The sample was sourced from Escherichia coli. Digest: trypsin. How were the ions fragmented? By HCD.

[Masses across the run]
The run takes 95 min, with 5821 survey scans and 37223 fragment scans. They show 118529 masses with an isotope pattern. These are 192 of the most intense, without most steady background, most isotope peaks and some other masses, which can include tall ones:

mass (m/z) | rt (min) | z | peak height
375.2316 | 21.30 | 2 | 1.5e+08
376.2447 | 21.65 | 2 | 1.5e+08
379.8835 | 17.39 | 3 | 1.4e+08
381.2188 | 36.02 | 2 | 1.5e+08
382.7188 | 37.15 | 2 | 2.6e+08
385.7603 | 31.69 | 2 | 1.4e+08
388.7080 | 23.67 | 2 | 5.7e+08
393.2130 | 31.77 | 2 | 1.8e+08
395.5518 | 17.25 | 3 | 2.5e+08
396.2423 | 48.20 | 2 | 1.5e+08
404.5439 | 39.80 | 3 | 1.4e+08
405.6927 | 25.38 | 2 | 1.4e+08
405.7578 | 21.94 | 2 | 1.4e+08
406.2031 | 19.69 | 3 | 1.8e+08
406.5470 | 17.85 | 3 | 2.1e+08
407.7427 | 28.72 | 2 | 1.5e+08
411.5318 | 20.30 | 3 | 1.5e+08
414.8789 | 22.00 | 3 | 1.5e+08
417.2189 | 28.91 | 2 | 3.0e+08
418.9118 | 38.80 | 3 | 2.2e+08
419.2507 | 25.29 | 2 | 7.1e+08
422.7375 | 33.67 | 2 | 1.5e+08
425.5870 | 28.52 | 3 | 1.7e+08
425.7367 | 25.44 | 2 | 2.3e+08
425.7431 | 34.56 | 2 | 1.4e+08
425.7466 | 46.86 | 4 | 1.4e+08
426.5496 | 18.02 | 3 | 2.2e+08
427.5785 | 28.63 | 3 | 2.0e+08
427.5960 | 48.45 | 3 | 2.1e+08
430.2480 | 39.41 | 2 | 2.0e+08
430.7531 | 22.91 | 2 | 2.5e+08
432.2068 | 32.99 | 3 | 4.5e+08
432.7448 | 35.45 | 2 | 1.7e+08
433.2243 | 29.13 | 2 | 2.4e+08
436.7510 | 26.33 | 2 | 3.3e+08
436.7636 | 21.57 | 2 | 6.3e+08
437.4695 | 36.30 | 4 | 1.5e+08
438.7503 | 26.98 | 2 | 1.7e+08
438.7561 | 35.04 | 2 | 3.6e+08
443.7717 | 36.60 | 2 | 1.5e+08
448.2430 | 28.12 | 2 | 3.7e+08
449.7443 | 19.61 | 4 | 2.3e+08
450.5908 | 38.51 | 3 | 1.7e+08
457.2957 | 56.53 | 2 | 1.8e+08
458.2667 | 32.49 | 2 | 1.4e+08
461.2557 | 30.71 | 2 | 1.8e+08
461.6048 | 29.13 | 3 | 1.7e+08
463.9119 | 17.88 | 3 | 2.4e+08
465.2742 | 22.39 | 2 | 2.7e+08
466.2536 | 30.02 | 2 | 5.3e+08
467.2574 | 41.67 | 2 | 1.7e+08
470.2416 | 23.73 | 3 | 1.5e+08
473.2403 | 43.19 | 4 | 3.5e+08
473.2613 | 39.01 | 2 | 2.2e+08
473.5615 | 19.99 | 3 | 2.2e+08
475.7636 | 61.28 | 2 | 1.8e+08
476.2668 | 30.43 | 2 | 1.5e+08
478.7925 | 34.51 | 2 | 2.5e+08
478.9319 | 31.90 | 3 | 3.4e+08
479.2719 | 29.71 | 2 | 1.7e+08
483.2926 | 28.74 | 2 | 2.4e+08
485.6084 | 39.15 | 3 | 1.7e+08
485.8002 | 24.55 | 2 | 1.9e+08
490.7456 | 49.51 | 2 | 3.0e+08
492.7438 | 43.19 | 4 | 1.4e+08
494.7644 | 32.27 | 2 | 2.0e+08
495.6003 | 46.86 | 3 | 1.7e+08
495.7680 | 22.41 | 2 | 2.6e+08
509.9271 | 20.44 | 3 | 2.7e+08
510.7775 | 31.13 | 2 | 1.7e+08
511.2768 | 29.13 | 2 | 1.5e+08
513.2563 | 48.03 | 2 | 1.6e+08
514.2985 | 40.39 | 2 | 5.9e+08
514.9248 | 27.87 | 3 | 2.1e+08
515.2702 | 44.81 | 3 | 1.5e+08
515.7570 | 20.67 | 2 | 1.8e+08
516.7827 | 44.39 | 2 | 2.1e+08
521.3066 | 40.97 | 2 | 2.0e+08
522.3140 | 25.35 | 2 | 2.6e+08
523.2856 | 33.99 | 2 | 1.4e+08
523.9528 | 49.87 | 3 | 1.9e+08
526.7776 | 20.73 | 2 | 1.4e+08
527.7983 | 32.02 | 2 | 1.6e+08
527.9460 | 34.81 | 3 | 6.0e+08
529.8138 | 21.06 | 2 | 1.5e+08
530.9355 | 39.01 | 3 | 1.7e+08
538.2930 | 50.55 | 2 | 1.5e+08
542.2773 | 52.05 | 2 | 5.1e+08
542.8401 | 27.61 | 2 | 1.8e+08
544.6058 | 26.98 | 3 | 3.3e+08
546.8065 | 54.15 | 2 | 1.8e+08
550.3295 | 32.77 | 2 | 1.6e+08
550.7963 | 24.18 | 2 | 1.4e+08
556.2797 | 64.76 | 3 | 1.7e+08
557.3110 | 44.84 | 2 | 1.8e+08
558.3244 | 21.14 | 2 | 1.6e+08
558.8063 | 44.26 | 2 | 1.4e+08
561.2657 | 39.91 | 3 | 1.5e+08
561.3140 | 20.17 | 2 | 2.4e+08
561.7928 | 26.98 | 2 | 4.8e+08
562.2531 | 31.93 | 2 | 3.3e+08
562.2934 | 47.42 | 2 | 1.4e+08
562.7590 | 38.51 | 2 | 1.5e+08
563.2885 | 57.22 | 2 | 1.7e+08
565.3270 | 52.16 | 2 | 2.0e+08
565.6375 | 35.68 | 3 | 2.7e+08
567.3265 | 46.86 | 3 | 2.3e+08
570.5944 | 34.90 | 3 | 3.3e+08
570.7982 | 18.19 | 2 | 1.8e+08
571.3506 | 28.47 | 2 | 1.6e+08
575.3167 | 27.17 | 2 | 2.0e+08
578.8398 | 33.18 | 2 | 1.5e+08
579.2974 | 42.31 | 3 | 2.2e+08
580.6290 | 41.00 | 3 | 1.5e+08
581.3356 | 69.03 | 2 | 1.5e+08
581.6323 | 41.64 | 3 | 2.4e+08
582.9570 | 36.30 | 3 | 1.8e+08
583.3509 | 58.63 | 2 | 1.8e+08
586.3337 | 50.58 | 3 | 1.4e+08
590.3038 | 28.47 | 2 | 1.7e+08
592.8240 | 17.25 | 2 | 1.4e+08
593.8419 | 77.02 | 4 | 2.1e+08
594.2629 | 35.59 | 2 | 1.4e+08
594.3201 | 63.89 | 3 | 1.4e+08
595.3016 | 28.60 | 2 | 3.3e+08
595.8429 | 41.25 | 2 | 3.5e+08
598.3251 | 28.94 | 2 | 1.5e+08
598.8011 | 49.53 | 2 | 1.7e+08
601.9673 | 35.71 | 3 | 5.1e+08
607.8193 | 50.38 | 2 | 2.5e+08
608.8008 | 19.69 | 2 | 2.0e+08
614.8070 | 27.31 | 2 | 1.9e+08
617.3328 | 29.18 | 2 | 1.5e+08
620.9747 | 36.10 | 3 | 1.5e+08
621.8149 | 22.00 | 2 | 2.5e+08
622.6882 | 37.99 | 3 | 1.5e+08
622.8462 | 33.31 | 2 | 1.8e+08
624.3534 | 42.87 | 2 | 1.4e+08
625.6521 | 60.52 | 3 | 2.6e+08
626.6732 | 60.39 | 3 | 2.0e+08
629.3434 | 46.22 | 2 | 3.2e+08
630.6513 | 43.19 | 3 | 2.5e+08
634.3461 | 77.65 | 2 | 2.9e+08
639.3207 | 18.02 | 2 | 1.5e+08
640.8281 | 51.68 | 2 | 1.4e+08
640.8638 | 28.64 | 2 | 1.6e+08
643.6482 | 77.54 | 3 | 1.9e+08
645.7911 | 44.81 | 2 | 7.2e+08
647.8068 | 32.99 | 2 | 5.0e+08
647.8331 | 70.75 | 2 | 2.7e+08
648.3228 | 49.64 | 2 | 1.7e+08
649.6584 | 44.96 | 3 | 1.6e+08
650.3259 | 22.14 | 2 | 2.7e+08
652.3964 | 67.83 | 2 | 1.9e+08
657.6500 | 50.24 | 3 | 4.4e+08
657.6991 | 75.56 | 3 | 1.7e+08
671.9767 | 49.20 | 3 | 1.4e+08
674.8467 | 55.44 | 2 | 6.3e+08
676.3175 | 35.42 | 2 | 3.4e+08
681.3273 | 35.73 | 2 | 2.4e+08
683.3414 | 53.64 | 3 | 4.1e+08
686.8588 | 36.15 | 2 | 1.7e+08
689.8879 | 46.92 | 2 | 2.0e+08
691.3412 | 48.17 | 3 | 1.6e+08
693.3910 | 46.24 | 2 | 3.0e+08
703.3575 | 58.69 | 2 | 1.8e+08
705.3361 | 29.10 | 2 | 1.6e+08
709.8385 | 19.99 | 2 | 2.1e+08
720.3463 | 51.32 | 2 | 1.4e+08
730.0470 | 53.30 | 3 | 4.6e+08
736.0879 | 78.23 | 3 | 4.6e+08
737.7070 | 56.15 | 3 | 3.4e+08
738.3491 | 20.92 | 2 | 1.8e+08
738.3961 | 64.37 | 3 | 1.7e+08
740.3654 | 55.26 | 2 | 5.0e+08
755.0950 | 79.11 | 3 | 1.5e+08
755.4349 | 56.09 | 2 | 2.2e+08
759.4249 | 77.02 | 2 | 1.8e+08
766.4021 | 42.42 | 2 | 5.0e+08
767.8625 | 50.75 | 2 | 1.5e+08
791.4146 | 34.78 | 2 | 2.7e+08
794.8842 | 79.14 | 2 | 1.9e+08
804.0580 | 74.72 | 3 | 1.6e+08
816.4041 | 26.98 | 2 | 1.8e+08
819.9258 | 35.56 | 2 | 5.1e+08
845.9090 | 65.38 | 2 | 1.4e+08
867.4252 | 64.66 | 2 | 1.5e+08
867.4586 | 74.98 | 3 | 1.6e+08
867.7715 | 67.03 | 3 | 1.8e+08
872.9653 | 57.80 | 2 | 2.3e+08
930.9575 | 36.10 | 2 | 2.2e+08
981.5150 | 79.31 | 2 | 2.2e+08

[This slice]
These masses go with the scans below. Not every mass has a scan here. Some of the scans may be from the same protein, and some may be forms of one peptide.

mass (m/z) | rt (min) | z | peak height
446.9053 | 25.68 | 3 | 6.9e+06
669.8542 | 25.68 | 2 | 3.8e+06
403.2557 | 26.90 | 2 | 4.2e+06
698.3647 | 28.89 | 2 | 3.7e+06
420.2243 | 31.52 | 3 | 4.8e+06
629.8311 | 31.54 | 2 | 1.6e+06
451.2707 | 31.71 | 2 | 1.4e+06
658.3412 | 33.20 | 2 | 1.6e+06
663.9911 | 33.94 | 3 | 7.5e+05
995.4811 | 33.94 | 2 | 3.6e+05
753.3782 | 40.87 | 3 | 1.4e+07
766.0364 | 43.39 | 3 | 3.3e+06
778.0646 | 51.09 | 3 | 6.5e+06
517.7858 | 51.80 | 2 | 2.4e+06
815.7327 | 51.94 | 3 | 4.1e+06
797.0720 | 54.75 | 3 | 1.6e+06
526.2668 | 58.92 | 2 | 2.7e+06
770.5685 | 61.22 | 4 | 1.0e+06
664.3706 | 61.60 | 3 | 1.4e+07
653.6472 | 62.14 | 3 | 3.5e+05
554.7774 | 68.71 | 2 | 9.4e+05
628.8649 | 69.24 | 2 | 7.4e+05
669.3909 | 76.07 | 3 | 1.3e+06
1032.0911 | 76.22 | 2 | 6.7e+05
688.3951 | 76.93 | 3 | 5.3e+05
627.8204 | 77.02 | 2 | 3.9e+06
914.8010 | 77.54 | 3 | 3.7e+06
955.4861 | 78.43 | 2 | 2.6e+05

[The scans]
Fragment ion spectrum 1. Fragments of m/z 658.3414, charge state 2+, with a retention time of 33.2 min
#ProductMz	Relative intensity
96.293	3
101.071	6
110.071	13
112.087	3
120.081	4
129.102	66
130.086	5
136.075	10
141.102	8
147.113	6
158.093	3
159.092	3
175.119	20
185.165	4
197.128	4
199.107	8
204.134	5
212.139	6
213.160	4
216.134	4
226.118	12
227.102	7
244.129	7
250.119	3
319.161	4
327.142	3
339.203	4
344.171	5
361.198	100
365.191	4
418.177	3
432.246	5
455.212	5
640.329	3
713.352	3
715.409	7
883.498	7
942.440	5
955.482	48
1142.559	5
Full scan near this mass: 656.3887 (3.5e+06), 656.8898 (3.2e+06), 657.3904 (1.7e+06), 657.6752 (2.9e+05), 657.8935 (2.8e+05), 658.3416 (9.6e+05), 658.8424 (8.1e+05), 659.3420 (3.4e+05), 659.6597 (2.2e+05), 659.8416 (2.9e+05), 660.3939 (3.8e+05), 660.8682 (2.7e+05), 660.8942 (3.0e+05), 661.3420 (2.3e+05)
Possible peptides:
- [+57.0215]-VSITERPDWR, tentative
Source protein: Putative acid--amine ligase YgiC (ygiC, P0ADT7), if the peptide is right
Peak annotations:
m/z 112.087: Imm-R-NH3
m/z 129.102: a1
m/z 158.093: y1-NH3
m/z 159.092: Imm-W
m/z 175.119: y1
m/z 216.134: a2
m/z 226.118: b2-H2O
m/z 244.129: b2
m/z 339.203: b3-H2O
m/z 344.171: y2-NH3
m/z 361.198: y2
m/z 365.191: y5++
m/z 942.440: y7-NH3
m/z 955.482: b8
m/z 1142.559: y9-NH3

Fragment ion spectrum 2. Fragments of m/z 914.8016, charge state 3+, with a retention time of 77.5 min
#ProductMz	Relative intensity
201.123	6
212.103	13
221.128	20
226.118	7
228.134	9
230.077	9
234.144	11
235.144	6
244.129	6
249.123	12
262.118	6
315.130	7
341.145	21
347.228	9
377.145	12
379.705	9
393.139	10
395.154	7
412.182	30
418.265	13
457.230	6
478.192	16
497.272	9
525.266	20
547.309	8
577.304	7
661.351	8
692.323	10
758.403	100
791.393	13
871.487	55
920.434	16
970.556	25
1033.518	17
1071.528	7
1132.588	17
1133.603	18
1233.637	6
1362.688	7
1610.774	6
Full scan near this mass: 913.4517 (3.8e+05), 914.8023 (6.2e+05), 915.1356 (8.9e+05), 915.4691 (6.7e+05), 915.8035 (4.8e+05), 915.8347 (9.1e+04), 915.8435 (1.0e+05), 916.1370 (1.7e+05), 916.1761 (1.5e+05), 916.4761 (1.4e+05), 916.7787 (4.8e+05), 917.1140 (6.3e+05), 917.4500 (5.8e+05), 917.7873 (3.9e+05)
Possible peptides:
- DKYGLDVELVTFNDYVLPNEALSK, firm
Source protein: D-methionine-binding lipoprotein MetQ (metQ, P28635)
Peak annotations:
m/z 201.123: y4-NH3++
m/z 212.103: internal PN
m/z 221.128: internal TF-CO
m/z 226.118: b2-H2O
m/z 230.077: internal ND
m/z 234.144: y2
m/z 244.129: b2
m/z 249.123: internal TF
m/z 262.118: internal FN
m/z 315.130: internal NEA
m/z 341.145: internal PNE
m/z 347.228: y3
m/z 377.145: internal FND
m/z 379.705: y7++
m/z 393.139: internal NDY
m/z 412.182: internal PNEA
m/z 418.265: y4
m/z 457.230: internal LDVE
m/z 478.192: internal TFND
m/z 525.266: internal PNEAL
m/z 547.309: y5
m/z 661.351: y6
m/z 692.323: b6
m/z 758.403: y7
m/z 791.393: b7
m/z 871.487: y8
m/z 920.434: b8
m/z 970.556: y9
m/z 1033.518: b9
m/z 1132.588: b10
m/z 1233.637: b11
m/z 1362.688: y12

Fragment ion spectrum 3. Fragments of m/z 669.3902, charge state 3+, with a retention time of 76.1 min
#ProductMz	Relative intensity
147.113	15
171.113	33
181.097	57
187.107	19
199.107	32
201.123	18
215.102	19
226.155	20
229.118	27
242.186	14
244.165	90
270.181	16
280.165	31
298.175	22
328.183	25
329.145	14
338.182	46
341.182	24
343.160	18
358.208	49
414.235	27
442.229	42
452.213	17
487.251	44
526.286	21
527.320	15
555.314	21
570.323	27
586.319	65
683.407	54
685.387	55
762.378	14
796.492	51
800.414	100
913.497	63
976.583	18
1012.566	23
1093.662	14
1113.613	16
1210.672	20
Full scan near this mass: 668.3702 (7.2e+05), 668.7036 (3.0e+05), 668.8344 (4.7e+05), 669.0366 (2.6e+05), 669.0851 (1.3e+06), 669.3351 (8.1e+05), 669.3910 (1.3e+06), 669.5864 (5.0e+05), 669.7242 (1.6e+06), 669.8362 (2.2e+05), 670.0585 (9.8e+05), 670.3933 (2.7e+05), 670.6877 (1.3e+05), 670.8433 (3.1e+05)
Possible peptides:
- LKDGVGLLPTVLDVVENPK, firm
Source protein: D-methionine-binding lipoprotein MetQ (metQ, P28635)
Peak annotations:
m/z 147.113: y1
m/z 171.113: internal GL
m/z 187.107: internal DV-CO
m/z 199.107: b4-NH3++
m/z 201.123: internal TV
m/z 215.102: internal DV
m/z 226.155: y2-H2O
m/z 229.118: internal LD
m/z 242.186: b2
m/z 244.165: y2
m/z 270.181: internal VGL
m/z 280.165: internal PTV-H2O
m/z 298.175: internal PTV
m/z 329.145: internal DGVG
m/z 341.182: y3-NH3
m/z 343.160: internal VEN
m/z 358.208: y3
m/z 414.235: b4
m/z 442.229: internal VVEN
m/z 487.251: y4
m/z 526.286: internal PTVLD
m/z 570.323: b6
m/z 586.319: y5
m/z 683.407: b7
m/z 685.387: y6
m/z 796.492: b8
m/z 800.414: y7
m/z 913.497: y8
m/z 976.583: b10-H2O
m/z 1012.566: y9
m/z 1093.662: b11
m/z 1113.613: y10
m/z 1210.672: y11

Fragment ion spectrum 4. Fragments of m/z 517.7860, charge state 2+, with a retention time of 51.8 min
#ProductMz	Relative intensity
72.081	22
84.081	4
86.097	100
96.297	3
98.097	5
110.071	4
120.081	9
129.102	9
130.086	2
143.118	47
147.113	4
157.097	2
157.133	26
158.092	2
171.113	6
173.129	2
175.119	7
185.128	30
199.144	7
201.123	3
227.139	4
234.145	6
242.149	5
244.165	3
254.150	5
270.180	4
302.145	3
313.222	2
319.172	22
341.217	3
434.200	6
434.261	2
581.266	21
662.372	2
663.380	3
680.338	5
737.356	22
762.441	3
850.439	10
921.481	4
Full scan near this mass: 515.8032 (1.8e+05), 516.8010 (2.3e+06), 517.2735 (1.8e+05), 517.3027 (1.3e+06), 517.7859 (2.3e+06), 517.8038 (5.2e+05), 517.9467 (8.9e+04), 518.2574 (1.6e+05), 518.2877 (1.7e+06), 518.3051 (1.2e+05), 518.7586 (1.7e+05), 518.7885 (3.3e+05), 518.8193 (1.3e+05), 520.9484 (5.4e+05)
Possible peptides:
- IALGVFDSGR, firm
Source protein: N-acetyl-D-glucosamine kinase (nagK, Q8X8E1)
Peak annotations:
m/z 72.081: Imm-V
m/z 86.097: Imm-L/I
m/z 120.081: Imm-F
m/z 129.102: internal GV-CO
m/z 143.118: internal LG-CO
m/z 157.097: internal GV
m/z 157.133: a2
m/z 158.092: y1-NH3
m/z 171.113: internal LG
m/z 175.119: y1
m/z 185.128: b2
m/z 242.149: internal ALG
m/z 270.180: internal LGV
m/z 302.145: y3-NH3
m/z 319.172: y3
m/z 341.217: internal ALGV
m/z 434.200: y4
m/z 581.266: y5
m/z 680.338: y6
m/z 737.356: y7
m/z 850.439: y8
m/z 921.481: y9

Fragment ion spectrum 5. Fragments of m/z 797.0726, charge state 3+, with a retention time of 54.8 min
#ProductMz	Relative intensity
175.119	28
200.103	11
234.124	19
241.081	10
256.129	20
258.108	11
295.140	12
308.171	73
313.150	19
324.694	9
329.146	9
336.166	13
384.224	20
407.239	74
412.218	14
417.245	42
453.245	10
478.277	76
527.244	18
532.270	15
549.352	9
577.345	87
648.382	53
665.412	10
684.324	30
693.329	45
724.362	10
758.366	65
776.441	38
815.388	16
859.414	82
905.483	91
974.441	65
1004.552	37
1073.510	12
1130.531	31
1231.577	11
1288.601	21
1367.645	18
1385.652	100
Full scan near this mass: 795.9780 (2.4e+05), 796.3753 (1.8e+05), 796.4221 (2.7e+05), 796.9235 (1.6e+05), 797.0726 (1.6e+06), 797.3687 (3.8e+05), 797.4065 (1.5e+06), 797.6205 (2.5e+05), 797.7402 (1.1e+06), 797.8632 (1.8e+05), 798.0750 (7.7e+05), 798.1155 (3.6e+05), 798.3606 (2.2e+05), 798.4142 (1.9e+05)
Possible peptides:
- [+57.0215]-IHVAVAQEVPGTGVDTPEDLER, fair
Source protein: 3-deoxy-manno-octulosonate cytidylyltransferase (kdsB, P04951), if the peptide is right
Peak annotations:
m/z 175.119: y1
m/z 200.103: internal AQ
m/z 256.129: internal PGT
m/z 258.108: internal QE
m/z 308.171: b2
m/z 313.150: internal PGTG
m/z 324.694: b6++
m/z 329.146: internal AQE
m/z 407.239: b3
m/z 412.218: internal PGTGV
m/z 417.245: y3
m/z 453.245: b8++
m/z 478.277: b4
m/z 527.244: internal PGTGVD
m/z 532.270: y4
m/z 549.352: a5
m/z 577.345: b5
m/z 648.382: b6
m/z 684.324: y13-H2O++
m/z 693.329: y13++
m/z 758.366: y6
m/z 776.441: b7
m/z 859.414: y7
m/z 905.483: b8
m/z 974.441: y8
m/z 1004.552: b9
m/z 1073.510: y9
m/z 1130.531: y10
m/z 1231.577: y11
m/z 1288.601: y12
m/z 1367.645: y13-H2O
m/z 1385.652: y13

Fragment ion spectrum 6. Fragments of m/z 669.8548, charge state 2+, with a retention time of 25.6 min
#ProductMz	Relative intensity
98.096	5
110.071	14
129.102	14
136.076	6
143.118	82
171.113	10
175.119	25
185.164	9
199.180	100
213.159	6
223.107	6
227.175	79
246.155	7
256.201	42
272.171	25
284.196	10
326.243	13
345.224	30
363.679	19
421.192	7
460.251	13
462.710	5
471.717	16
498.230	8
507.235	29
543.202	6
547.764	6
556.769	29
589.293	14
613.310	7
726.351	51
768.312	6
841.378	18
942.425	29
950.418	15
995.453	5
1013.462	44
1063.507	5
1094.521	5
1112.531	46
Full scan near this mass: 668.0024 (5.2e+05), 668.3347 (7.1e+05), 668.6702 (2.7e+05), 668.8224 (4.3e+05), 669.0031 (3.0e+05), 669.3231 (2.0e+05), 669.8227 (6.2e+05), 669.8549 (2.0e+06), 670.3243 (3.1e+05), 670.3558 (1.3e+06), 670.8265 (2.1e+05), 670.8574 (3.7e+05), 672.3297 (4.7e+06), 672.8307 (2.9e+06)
Possible peptides:
- IIVATDHEDVAR, firm
Source protein: 3-deoxy-manno-octulosonate cytidylyltransferase (kdsB, P04951)
Peak annotations:
m/z 110.071: Imm-H
m/z 143.118: internal VA-CO
m/z 171.113: internal VA
m/z 175.119: y1
m/z 185.164: internal IV-CO
m/z 199.180: a2
m/z 213.159: internal IV
m/z 227.175: b2
m/z 246.155: y2
m/z 284.196: internal IVA
m/z 326.243: b3
m/z 345.224: y3
m/z 363.679: y6++
m/z 421.192: y7++
m/z 460.251: y4
m/z 462.710: y8-H2O++
m/z 471.717: y8++
m/z 498.230: y9-H2O++
m/z 507.235: y9++
m/z 547.764: y10-H2O++
m/z 556.769: y10++
m/z 589.293: y5
m/z 613.310: y11++
m/z 726.351: y6
m/z 841.378: y7
m/z 942.425: y8
m/z 995.453: y9-H2O
m/z 1013.462: y9
m/z 1094.521: y10-H2O
m/z 1112.531: y10

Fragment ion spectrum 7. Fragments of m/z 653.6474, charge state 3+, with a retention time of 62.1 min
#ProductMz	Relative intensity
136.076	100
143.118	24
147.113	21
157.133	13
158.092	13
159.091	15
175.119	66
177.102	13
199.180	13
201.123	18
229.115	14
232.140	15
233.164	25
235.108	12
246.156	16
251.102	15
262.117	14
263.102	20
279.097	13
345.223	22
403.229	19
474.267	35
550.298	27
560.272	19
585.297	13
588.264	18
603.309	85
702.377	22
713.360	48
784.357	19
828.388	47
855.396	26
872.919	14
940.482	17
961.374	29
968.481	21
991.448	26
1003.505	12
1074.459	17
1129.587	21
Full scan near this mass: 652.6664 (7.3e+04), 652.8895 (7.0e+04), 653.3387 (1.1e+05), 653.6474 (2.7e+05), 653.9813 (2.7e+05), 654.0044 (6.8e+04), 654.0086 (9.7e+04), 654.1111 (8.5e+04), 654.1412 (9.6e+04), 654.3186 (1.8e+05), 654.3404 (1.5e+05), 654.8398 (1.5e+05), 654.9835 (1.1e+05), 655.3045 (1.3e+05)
Possible peptides:
- GASPDRAEALYDYFVER, firm
Source protein: D-aminoacyl-tRNA deacylase (dtd, P0A6M6)
Peak annotations:
m/z 136.076: Imm-Y
m/z 158.092: y1-NH3
m/z 175.119: y1
m/z 251.102: internal YD-CO
m/z 279.097: internal YD
m/z 403.229: y3
m/z 550.298: y4
m/z 713.360: y5
m/z 784.357: b8
m/z 828.388: y6
m/z 855.396: b9
m/z 940.482: a10
m/z 968.481: b10
m/z 991.448: y7

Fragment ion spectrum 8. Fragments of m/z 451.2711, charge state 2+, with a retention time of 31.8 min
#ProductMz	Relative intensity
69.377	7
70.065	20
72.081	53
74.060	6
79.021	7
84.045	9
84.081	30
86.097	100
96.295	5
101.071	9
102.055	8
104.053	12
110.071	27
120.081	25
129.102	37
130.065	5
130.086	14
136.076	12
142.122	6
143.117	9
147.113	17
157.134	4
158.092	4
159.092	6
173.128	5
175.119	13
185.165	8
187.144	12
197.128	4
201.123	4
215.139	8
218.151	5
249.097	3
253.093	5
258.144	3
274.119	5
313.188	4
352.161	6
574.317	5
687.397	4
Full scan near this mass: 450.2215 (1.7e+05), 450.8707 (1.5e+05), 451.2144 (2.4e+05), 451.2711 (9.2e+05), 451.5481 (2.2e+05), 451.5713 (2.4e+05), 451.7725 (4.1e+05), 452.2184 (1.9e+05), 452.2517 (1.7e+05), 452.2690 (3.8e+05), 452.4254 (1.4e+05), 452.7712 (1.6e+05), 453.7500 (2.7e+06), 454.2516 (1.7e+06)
Possible peptides:
- LTLAQVEK, good
Source protein: Putative acid--amine ligase YgiC (ygiC, P0ADT7)
Peak annotations:
m/z 72.081: Imm-V
m/z 74.060: Imm-T
m/z 84.045: Imm-E-H2O
m/z 84.081: Imm-K-NH3
m/z 86.097: Imm-L/I
m/z 101.071: Imm-Q
m/z 102.055: Imm-E
m/z 129.102: y1-H2O
m/z 130.086: y1-NH3
m/z 147.113: y1
m/z 187.144: a2
m/z 197.128: b2-H2O
m/z 215.139: b2
m/z 258.144: y2-H2O
m/z 313.188: internal LAQ
m/z 574.317: y5
m/z 687.397: y6

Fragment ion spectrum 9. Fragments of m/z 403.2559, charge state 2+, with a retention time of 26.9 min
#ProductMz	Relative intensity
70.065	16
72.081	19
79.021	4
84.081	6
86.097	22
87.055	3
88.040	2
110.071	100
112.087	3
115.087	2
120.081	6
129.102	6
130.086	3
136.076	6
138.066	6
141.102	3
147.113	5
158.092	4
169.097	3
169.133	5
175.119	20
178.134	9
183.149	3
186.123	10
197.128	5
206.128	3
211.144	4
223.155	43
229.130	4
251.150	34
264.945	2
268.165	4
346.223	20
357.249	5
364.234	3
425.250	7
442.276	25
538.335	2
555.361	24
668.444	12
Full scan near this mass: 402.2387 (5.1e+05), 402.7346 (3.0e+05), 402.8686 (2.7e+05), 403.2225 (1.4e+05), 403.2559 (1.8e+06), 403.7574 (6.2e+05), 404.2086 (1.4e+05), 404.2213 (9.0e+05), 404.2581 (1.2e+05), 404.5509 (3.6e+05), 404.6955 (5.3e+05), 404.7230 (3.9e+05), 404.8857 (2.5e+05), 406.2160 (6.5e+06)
Possible peptides:
- HLLPVAR, firm
Source protein: N-acetyl-D-glucosamine kinase (nagK, Q8X8E1)
Peak annotations:
m/z 70.065: Imm-P
m/z 72.081: Imm-V
m/z 86.097: Imm-L/I
m/z 110.071: Imm-H
m/z 112.087: Imm-R-NH3
m/z 158.092: y1-NH3
m/z 169.133: internal PV-CO
m/z 175.119: y1
m/z 183.149: internal LP-CO
m/z 197.128: internal PV
m/z 211.144: internal LP
m/z 223.155: a2
m/z 229.130: y2-NH3
m/z 251.150: b2
m/z 268.165: internal PVA
m/z 346.223: b3-H2O
m/z 364.234: b3
m/z 425.250: y4-NH3
m/z 442.276: y4
m/z 538.335: y5-NH3
m/z 555.361: y5
m/z 668.444: y6

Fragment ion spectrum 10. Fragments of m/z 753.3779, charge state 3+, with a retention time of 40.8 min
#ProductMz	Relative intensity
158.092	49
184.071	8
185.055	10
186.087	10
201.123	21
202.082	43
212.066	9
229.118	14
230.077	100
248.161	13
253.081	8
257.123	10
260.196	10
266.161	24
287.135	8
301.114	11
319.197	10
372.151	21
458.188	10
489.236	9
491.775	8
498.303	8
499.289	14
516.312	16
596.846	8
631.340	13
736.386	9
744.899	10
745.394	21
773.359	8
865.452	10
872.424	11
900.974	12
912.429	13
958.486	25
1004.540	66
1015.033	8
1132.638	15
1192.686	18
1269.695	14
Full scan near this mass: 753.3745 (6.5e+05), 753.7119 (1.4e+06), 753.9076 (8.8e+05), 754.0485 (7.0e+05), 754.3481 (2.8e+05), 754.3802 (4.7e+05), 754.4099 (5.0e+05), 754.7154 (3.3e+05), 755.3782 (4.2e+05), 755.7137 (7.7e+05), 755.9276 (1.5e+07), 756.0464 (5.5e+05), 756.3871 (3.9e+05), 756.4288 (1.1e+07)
Possible peptides:
- [+57.0215]-GDIDANAFQHKPYLDQQLK, fair
Source protein: D-methionine-binding lipoprotein MetQ (metQ, P28635), if the peptide is right
Peak annotations:
m/z 158.092: internal AN-CO
m/z 186.087: internal AN
m/z 201.123: internal DI-CO
m/z 202.082: a2
m/z 212.066: b2-H2O
m/z 229.118: internal DI
m/z 230.077: b2
m/z 257.123: internal QQ
m/z 260.196: y2
m/z 266.161: internal HK
m/z 301.114: internal DAN
m/z 372.151: internal DQQ
m/z 458.188: b4
m/z 489.236: internal PYLD
m/z 498.303: y4-H2O
m/z 499.289: y4-NH3
m/z 516.312: y4
m/z 631.340: y5
m/z 865.452: y14++
m/z 900.974: y15++
m/z 958.486: y16++
m/z 1004.540: y8
m/z 1015.033: y17++
m/z 1132.638: y9
m/z 1269.695: y10

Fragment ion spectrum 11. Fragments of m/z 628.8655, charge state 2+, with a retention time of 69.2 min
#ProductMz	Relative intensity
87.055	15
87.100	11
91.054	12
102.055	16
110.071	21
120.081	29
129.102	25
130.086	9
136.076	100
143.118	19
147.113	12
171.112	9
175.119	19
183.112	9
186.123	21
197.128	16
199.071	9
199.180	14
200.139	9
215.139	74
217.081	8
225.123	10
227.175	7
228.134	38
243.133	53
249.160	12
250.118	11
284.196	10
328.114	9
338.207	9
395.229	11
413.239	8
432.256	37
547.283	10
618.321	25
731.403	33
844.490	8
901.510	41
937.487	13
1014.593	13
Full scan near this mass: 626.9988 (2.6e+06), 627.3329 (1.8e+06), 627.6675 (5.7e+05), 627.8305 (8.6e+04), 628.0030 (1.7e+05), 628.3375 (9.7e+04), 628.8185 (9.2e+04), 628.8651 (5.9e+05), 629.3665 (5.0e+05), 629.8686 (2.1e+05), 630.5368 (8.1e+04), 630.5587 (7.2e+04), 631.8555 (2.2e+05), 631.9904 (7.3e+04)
Possible peptides:
- ELIGLLADSGIR, firm
Source protein: Lipopolysaccharide heptosyltransferase 1 (waaC, P24173)
Peak annotations:
m/z 102.055: a1
m/z 143.118: internal IG-CO
m/z 171.112: internal IG
m/z 175.119: y1
m/z 199.180: internal LI-CO
m/z 215.139: a2
m/z 225.123: b2-H2O
m/z 227.175: internal LI
m/z 243.133: b2
m/z 284.196: internal LIG
m/z 338.207: b3-H2O
m/z 395.229: b4-H2O
m/z 413.239: b4
m/z 432.256: y4
m/z 547.283: y5
m/z 618.321: y6
m/z 731.403: y7
m/z 844.490: y8
m/z 901.510: y9
m/z 1014.593: y10

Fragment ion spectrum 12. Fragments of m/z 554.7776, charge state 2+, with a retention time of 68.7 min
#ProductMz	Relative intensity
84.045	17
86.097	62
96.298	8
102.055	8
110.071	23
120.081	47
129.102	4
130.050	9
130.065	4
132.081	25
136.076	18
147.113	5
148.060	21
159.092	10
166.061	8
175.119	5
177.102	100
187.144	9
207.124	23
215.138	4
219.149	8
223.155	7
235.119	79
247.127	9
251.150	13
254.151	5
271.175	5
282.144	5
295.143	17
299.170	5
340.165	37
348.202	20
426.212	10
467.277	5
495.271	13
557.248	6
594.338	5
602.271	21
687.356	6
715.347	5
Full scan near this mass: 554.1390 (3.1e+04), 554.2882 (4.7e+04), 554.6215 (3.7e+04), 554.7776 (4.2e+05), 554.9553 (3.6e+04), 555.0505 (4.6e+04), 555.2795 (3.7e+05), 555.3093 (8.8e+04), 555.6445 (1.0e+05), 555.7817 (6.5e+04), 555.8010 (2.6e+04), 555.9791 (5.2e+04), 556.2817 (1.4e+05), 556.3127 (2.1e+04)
Possible peptides:
- [+57.0215]-FYPHIFVE, tentative
- FYPH[+57.0215]IFVE, speculative
Source protein: Putative acid--amine ligase YgiC (ygiC, P0ADT7), if the peptide is right
Peak annotations (first sequence):
m/z 84.045: Imm-E-H2O
m/z 86.097: Imm-L/I
m/z 102.055: Imm-E
m/z 110.071: Imm-H
m/z 120.081: Imm-F
m/z 130.050: y1-H2O
m/z 136.076: Imm-Y
m/z 148.060: y1
m/z 177.102: a1
m/z 207.124: internal PH-CO
m/z 223.155: internal HI-CO
m/z 235.119: internal PH
m/z 247.127: y2
m/z 251.150: internal HI
m/z 340.165: a2
m/z 348.202: internal PHI
m/z 495.271: internal PHIF
m/z 594.338: internal PHIFV
m/z 602.271: b4
m/z 715.347: b5

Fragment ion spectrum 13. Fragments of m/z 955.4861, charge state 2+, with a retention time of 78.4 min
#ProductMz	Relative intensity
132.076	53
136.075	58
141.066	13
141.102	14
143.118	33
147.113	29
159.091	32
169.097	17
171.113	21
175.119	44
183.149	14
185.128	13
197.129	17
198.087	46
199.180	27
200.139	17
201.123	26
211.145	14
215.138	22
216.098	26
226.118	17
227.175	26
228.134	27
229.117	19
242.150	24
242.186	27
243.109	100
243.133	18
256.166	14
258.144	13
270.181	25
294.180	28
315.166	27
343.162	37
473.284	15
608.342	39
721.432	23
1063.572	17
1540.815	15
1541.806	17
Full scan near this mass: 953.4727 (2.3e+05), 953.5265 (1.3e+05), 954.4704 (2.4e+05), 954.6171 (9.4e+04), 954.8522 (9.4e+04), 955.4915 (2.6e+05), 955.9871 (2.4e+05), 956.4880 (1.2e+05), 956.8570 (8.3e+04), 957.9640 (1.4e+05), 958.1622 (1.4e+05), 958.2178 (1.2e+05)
Possible peptides:
- [+57.0215]-GQFTDLQDQVISNLFK, speculative
Source protein: Putative acid--amine ligase YgiC (ygiC, P0ADT7), if the peptide is right
Peak annotations:
m/z 147.113: y1
m/z 243.109: b2
m/z 294.180: y2
m/z 315.166: internal ISN
m/z 343.162: internal DQV
m/z 608.342: y5
m/z 721.432: y6
m/z 1063.572: y9

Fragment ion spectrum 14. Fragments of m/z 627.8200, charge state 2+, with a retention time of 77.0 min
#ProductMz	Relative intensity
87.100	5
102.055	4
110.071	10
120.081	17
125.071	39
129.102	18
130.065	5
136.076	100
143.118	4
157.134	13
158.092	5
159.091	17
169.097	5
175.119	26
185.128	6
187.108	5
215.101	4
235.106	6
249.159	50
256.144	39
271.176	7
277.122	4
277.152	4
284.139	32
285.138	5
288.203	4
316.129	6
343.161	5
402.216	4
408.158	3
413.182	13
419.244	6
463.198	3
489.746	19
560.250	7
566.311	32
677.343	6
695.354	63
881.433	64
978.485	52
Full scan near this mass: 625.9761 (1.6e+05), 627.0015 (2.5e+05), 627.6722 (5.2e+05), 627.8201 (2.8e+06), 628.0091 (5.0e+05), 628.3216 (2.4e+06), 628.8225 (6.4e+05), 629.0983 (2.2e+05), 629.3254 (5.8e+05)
Possible peptides:
- LYPWEFMLR, firm
Source protein: Putative acid--amine ligase YgiC (ygiC, P0ADT7)
Peak annotations:
m/z 102.055: Imm-E
m/z 120.081: Imm-F
m/z 136.076: Imm-Y
m/z 158.092: y1-NH3
m/z 159.091: Imm-W
m/z 175.119: y1
m/z 249.159: a2
m/z 256.144: internal PW-CO
m/z 271.176: y2-NH3
m/z 277.152: b2
m/z 284.139: internal PW
m/z 288.203: y2
m/z 316.129: internal WE
m/z 402.216: y3-NH3
m/z 408.158: internal EFM
m/z 413.182: internal PWE
m/z 419.244: y3
m/z 463.198: internal WEF
m/z 489.746: y7++
m/z 560.250: internal PWEF
m/z 566.311: y4
m/z 677.343: y5-H2O
m/z 695.354: y5
m/z 881.433: y6
m/z 978.485: y7

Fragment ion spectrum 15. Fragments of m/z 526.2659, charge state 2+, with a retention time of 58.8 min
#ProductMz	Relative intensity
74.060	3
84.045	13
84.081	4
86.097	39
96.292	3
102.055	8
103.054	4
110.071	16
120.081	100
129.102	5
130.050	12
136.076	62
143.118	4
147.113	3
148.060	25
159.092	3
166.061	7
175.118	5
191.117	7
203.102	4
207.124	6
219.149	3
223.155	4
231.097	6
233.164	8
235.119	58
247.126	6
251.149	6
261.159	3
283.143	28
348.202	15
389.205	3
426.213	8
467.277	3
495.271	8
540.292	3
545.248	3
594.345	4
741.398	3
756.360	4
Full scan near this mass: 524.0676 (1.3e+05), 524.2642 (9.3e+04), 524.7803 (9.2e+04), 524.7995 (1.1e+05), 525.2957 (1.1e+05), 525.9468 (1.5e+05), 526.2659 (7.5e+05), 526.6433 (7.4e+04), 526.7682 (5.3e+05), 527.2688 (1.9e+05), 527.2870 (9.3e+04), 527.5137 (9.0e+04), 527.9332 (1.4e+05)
Possible peptides:
- FYPHIFVE, firm
Source protein: Putative acid--amine ligase YgiC (ygiC, P0ADT7)
Peak annotations:
m/z 84.045: Imm-E-H2O
m/z 86.097: Imm-L/I
m/z 102.055: Imm-E
m/z 110.071: Imm-H
m/z 120.081: Imm-F
m/z 130.050: y1-H2O
m/z 136.076: Imm-Y
m/z 148.060: y1
m/z 207.124: internal PH-CO
m/z 223.155: internal HI-CO
m/z 233.164: internal IF-CO
m/z 235.119: internal PH
m/z 247.126: y2
m/z 251.149: internal HI
m/z 261.159: internal IF
m/z 283.143: a2
m/z 348.202: internal PHI
m/z 495.271: internal PHIF
m/z 545.248: b4
m/z 741.398: y6

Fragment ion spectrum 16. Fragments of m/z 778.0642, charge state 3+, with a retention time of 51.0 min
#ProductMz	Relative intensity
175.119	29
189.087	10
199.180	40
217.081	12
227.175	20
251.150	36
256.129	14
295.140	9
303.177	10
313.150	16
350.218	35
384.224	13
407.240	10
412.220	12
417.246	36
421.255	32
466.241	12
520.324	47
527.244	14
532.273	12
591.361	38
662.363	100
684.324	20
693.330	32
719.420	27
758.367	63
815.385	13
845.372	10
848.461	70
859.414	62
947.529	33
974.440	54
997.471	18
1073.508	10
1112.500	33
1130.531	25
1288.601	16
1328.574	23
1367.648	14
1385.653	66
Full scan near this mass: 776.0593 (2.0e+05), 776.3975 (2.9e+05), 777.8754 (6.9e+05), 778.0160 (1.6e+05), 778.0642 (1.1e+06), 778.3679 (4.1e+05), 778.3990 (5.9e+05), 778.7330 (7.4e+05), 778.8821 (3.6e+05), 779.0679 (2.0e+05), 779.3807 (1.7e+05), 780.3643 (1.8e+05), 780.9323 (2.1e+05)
Possible peptides:
- IHVAVAQEVPGTGVDTPEDLER, firm
Source protein: 3-deoxy-manno-octulosonate cytidylyltransferase (kdsB, P04951)
Peak annotations:
m/z 175.119: y1
m/z 189.087: internal DT-CO
m/z 217.081: internal DT
m/z 251.150: b2
m/z 256.129: internal PGT
m/z 313.150: internal PGTG
m/z 350.218: b3
m/z 407.240: internal HVAV
m/z 412.220: internal PGTGV
m/z 417.246: y3
m/z 421.255: b4
m/z 520.324: b5
m/z 527.244: internal PGTGVD
m/z 532.273: y4
m/z 591.361: b6
m/z 684.324: y13-H2O++
m/z 693.330: y13++
m/z 719.420: b7
m/z 758.367: y6
m/z 848.461: b8
m/z 859.414: y7
m/z 947.529: b9
m/z 974.440: y8
m/z 1073.508: y9
m/z 1130.531: y10
m/z 1288.601: y12
m/z 1367.648: y13-H2O
m/z 1385.653: y13

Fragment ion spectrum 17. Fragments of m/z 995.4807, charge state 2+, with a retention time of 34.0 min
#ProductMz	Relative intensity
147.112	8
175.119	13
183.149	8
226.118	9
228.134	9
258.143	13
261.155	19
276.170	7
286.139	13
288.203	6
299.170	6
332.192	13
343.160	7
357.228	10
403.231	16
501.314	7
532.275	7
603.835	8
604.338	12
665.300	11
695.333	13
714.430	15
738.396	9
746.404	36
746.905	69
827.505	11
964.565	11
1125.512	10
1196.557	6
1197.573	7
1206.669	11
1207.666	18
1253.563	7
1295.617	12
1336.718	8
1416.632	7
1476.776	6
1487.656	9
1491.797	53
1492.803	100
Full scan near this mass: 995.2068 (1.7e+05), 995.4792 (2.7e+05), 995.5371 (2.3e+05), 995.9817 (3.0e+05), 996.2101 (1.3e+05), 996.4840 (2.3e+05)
Possible peptides:
- KFVQAYQSDEVYEAANK, firm
Source protein: D-methionine-binding lipoprotein MetQ (metQ, P28635)
Peak annotations:
m/z 147.112: y1
m/z 261.155: y2
m/z 276.170: b2
m/z 299.170: internal VQA
m/z 332.192: y3
m/z 357.228: b3-H2O
m/z 403.231: y4
m/z 532.275: y5
m/z 695.333: y6
m/z 1125.512: y10
m/z 1196.557: b10
m/z 1253.563: y11
m/z 1295.617: b11
m/z 1416.632: y12
m/z 1487.656: y13

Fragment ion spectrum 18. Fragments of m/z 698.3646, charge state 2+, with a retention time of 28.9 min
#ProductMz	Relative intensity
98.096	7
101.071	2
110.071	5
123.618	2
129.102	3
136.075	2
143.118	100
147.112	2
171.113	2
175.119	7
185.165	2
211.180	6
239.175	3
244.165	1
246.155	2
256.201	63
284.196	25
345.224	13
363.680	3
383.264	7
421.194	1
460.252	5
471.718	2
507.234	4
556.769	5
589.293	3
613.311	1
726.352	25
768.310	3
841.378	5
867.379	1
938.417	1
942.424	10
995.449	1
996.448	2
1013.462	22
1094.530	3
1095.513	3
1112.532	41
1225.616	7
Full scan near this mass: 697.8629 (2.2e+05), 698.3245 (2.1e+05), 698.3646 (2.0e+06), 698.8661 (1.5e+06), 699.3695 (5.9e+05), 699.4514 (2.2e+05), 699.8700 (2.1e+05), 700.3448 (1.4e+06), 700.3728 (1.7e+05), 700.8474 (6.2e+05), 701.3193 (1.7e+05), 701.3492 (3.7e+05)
Against scan 6, the neutral mass is about 57.02 Da heavier. Recurring here: that scan's y7++, y8, y8++, y9, y9++, y10, y10++ and y11++. Moved by the same mass: scan 6's b2 to 284.196, b3 to 383.264.
Possible peptides:
- [+57.0215]-IIVATDHEDVAR, fair
Source protein: 3-deoxy-manno-octulosonate cytidylyltransferase (kdsB, P04951), if the peptide is right
Peak annotations:
m/z 110.071: Imm-H
m/z 143.118: a1
m/z 171.113: b1
m/z 175.119: y1
m/z 246.155: y2
m/z 256.201: a2
m/z 284.196: b2
m/z 345.224: y3
m/z 363.680: y6++
m/z 383.264: b3
m/z 421.194: y7++
m/z 460.252: y4
m/z 471.718: y8++
m/z 507.234: y9++
m/z 556.769: y10++
m/z 589.293: y5
m/z 613.311: y11++
m/z 726.352: y6
m/z 841.378: y7
m/z 942.424: y8
m/z 995.449: y9-H2O
m/z 996.448: y9-H2O iso1
m/z 1013.462: y9
m/z 1094.530: y10-H2O
m/z 1095.513: y10-NH3
m/z 1112.532: y10
m/z 1225.616: y11

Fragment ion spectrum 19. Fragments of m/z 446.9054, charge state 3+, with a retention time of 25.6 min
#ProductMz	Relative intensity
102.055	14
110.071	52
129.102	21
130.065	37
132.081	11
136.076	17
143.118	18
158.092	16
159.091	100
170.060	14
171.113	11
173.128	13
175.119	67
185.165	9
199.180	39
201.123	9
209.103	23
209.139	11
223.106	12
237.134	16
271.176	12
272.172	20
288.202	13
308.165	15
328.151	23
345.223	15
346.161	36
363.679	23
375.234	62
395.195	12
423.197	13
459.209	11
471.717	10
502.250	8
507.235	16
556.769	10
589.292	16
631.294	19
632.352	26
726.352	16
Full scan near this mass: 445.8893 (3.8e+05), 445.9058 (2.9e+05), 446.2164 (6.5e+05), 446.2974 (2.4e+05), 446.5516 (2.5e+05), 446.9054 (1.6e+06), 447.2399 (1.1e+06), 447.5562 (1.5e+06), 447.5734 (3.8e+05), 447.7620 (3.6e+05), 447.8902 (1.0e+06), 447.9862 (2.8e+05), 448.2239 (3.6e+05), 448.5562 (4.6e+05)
The same neutral mass as scan 6, at another charge and at about the same time. Recurring here: scan 6's y1, y3, y5, y6, y6++, y8++, y9++ and y10++.
Possible peptides:
- IIVATDHEDVAR, firm
Source protein: 3-deoxy-manno-octulosonate cytidylyltransferase (kdsB, P04951)
Peak annotations:
m/z 102.055: Imm-E
m/z 110.071: Imm-H
m/z 158.092: y1-NH3
m/z 175.119: y1
m/z 199.180: a2
m/z 345.223: y3
m/z 363.679: y6++
m/z 471.717: y8++
m/z 507.235: y9++
m/z 556.769: y10++
m/z 589.292: y5
m/z 726.352: y6

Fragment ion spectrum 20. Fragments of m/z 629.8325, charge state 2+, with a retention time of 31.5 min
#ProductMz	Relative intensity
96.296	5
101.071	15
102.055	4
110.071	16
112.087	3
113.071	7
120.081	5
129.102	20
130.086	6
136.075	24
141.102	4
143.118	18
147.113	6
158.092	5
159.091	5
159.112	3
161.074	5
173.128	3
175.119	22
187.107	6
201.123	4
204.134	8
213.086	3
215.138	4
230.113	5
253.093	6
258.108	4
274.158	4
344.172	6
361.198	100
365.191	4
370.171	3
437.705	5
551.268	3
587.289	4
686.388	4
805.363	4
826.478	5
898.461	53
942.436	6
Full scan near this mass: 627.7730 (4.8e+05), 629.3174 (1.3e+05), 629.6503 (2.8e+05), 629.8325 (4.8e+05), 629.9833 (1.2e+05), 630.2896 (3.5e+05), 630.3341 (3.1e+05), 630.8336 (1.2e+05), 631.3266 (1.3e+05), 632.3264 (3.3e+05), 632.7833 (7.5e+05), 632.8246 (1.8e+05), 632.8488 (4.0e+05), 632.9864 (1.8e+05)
Possible peptides:
- VSITERPDWR, firm
Source protein: Putative acid--amine ligase YgiC (ygiC, P0ADT7)
Peak annotations:
m/z 102.055: Imm-E
m/z 112.087: Imm-R-NH3
m/z 158.092: y1-NH3
m/z 159.091: Imm-W
m/z 159.112: a2
m/z 173.128: internal SI-CO
m/z 175.119: y1
m/z 187.107: b2
m/z 201.123: internal SI
m/z 213.086: internal PD
m/z 215.138: internal IT
m/z 344.172: y2-NH3
m/z 361.198: y2
m/z 365.191: y5++
m/z 686.388: b6
m/z 898.461: b8
m/z 942.436: y7-NH3

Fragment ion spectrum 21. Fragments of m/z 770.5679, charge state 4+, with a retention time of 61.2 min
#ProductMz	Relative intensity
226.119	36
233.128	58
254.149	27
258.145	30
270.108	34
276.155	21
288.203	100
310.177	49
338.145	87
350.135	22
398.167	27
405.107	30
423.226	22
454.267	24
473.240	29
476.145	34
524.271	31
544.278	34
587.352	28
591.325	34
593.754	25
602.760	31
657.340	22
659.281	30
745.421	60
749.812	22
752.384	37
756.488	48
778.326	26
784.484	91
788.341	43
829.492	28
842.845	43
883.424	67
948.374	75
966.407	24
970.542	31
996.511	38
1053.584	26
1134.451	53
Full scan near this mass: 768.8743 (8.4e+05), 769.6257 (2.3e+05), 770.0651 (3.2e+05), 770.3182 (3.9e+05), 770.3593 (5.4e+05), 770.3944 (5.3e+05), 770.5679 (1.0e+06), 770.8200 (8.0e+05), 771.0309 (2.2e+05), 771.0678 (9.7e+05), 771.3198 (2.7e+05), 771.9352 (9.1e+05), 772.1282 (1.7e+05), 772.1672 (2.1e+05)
Possible peptides:
- AHEYGFNFHTMYGEPYWC[+57.0215]EDAYYK selected as M+1, firm
Source protein: Putative acid--amine ligase YgiC (ygiC, P0ADT7)
Peak annotations:
m/z 310.177: y2
m/z 338.145: b3
m/z 350.135: internal EYG
m/z 398.167: internal AYY
m/z 405.107: internal C[+57.0215]ED
m/z 473.240: y3
m/z 476.145: internal C[+57.0215]EDA
m/z 544.278: y4
m/z 593.754: b10-H2O++
m/z 602.760: b10++
m/z 659.281: b11-H2O++
m/z 749.812: b12++
m/z 778.326: b13++
m/z 788.341: y6
m/z 842.845: b14++
m/z 948.374: y7
m/z 966.407: b8
m/z 1134.451: y8

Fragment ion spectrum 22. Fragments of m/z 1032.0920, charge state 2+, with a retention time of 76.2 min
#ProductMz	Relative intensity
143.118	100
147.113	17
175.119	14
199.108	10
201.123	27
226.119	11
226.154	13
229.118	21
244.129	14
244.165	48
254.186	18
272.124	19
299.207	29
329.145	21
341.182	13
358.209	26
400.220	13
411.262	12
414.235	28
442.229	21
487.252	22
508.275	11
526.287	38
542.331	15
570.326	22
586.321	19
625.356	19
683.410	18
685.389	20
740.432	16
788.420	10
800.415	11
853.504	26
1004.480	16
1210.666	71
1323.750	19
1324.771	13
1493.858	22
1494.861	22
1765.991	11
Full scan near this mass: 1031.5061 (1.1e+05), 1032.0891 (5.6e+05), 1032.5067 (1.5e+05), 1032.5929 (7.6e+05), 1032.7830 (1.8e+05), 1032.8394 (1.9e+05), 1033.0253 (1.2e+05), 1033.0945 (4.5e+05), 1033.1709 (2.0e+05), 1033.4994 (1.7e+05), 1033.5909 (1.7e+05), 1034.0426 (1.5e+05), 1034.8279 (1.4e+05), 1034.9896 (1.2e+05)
Against scan 3, this peptide measures about 57.02 Da heavier. Recurring here: scan 3's y1, y2, y3, y4, y5, y6, y7 and y11. Moved by the same mass: scan 3's b2 to 299.207, b7 to 740.432, b8 to 853.504.
Possible peptides:
- [+57.0215]-LKDGVGLLPTVLDVVENPK, fair
Source protein: D-methionine-binding lipoprotein MetQ (metQ, P28635), if the peptide is right
Peak annotations:
m/z 143.118: a1
m/z 147.113: y1
m/z 199.108: internal PT
m/z 201.123: internal TV
m/z 226.154: y2-H2O
m/z 229.118: internal LD
m/z 244.129: internal KD
m/z 244.165: y2
m/z 272.124: internal DGV
m/z 299.207: b2
m/z 329.145: internal DGVG
m/z 341.182: y3-NH3
m/z 358.209: y3
m/z 400.220: internal KDGV
m/z 411.262: internal LPTV
m/z 414.235: b3
m/z 442.229: internal VVEN
m/z 487.252: y4
m/z 526.287: internal PTVLD
m/z 542.331: a5
m/z 570.326: b5
m/z 586.321: y5
m/z 625.356: internal PTVLDV
m/z 685.389: y6
m/z 740.432: b7
m/z 800.415: y7
m/z 853.504: b8
m/z 1210.666: y11
m/z 1323.750: y12
m/z 1493.858: y14
m/z 1494.861: y14 iso1

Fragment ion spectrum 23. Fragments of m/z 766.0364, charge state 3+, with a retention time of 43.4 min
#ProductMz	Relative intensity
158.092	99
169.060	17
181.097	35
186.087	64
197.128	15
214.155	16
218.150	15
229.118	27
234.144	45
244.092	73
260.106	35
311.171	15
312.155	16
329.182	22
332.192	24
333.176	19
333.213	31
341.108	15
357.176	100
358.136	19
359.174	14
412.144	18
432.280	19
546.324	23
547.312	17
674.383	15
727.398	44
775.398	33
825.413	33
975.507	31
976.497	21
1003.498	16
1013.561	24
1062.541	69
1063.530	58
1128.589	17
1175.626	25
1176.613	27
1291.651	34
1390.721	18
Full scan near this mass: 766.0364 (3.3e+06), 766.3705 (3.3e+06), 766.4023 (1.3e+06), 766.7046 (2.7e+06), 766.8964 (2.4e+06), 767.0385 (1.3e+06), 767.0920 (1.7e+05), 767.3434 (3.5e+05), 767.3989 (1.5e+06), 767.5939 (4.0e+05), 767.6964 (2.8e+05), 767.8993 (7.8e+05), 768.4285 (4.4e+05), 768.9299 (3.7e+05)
Possible peptides: not identified
Seems to contain ions of: IDQLSSDVQTLNAK, charge 2, m/z 766.40; its peaks: y2 218.150, b2 229.118, y3 332.192, b3 357.176, y5 546.324, y6 674.383, y9 975.507, y10 1062.541, y11 1175.626

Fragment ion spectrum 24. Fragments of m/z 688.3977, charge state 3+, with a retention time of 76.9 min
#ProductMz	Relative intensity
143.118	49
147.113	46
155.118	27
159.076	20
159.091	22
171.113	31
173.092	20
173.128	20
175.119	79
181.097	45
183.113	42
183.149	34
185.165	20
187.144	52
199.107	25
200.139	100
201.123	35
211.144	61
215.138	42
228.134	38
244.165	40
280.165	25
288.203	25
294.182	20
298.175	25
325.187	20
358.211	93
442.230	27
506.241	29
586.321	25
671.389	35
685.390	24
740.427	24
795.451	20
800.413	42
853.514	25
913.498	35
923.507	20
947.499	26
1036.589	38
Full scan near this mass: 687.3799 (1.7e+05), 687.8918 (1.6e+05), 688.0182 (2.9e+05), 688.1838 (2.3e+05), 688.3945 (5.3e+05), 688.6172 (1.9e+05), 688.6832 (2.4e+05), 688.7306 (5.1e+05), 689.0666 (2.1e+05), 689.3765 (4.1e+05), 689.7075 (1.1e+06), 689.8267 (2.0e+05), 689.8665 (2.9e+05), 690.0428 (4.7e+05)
Compared with scan 3, this peptide measures about 57.02 Da heavier. Shared peaks include that scan's y1, y2, y3, y5, y6, y7 and y8. Moved by the same mass: that scan's b7 to 740.427, b8 to 853.514.
Possible peptides:
- [+57.0215]-LKDGVGLLPTVLDVVENPK, good
Source protein: D-methionine-binding lipoprotein MetQ (metQ, P28635)
Peak annotations:
m/z 143.118: a1
m/z 147.113: y1
m/z 171.113: b1
m/z 199.107: b3-NH3++
m/z 244.165: y2
m/z 280.165: internal PTV-H2O
m/z 298.175: internal PTV
m/z 358.211: y3
m/z 442.230: internal VVEN
m/z 586.321: y5
m/z 685.390: y6
m/z 740.427: b7
m/z 800.413: y7
m/z 853.514: b8
m/z 913.498: y8

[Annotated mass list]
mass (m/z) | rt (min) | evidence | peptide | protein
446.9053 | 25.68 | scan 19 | IIVATDHEDVAR | kdsB
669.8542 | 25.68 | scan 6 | IIVATDHEDVAR | kdsB
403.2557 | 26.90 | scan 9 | HLLPVAR | nagK
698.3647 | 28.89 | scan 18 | [+57.0215]-IIVATDHEDVAR (uncertain) | kdsB, if the peptide is right
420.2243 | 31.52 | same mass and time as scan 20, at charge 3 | VSITERPDWR | ygiC
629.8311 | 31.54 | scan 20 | VSITERPDWR | ygiC
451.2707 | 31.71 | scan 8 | LTLAQVEK | ygiC
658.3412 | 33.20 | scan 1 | [+57.0215]-VSITERPDWR (only a guess) | ygiC, if the peptide is right
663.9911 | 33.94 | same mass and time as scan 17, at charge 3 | KFVQAYQSDEVYEAANK | metQ
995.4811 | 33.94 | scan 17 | KFVQAYQSDEVYEAANK | metQ
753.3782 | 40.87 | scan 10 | [+57.0215]-GDIDANAFQHKPYLDQQLK (uncertain) | metQ, if the peptide is right
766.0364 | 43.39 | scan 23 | unknown | -
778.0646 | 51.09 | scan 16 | IHVAVAQEVPGTGVDTPEDLER | kdsB
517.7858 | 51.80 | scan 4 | IALGVFDSGR | nagK
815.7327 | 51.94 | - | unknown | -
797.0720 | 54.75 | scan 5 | [+57.0215]-IHVAVAQEVPGTGVDTPEDLER (uncertain) | kdsB, if the peptide is right
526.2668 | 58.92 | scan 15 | FYPHIFVE | ygiC
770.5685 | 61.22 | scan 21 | AHEYGFNFHTMYGEPYWC[+57.0215]EDAYYK selected as M+1 | ygiC
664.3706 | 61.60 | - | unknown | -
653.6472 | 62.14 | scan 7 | GASPDRAEALYDYFVER | dtd
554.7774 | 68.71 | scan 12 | [+57.0215]-FYPHIFVE (only a guess) | ygiC, if the peptide is right
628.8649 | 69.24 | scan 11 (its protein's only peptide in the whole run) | ELIGLLADSGIR | waaC (rests on one peptide)
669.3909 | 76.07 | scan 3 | LKDGVGLLPTVLDVVENPK | metQ
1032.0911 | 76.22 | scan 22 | [+57.0215]-LKDGVGLLPTVLDVVENPK (uncertain) | metQ, if the peptide is right
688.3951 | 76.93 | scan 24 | [+57.0215]-LKDGVGLLPTVLDVVENPK | metQ
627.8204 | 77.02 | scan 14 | LYPWEFMLR | ygiC
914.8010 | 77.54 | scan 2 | DKYGLDVELVTFNDYVLPNEALSK | metQ
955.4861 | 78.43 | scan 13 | [+57.0215]-GQFTDLQDQVISNLFK (only a guess) | ygiC, if the peptide is right

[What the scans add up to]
- Scans 2, 3, 17 and 24: 3 peptides of D-methionine-binding lipoprotein MetQ (metQ, P28635). These scans cover residues 55-78, 157-175 and 245-261 of its 271 residues. Scans 10 and 22 may belong here too.
- Scans 4 and 9: 2 peptides of N-acetyl-D-glucosamine kinase (nagK, Q8X8E1). These scans cover residues 12-21 and 272-278 of its 303 residues.
- Scans 6, 16 and 19: 2 peptides of 3-deoxy-manno-octulosonate cytidylyltransferase (kdsB, P04951). These scans cover residues 45-56 and 221-242 of its 248 residues. Scans 5 and 18 may belong here too.
- Scans 8, 14, 15, 20 and 21: 5 peptides of Putative acid--amine ligase YgiC (ygiC, P0ADT7). These scans cover residues 4-13, 16-47, 233-241 and 379-386 of its 386 residues. Scans 1, 12 and 13 may belong here too.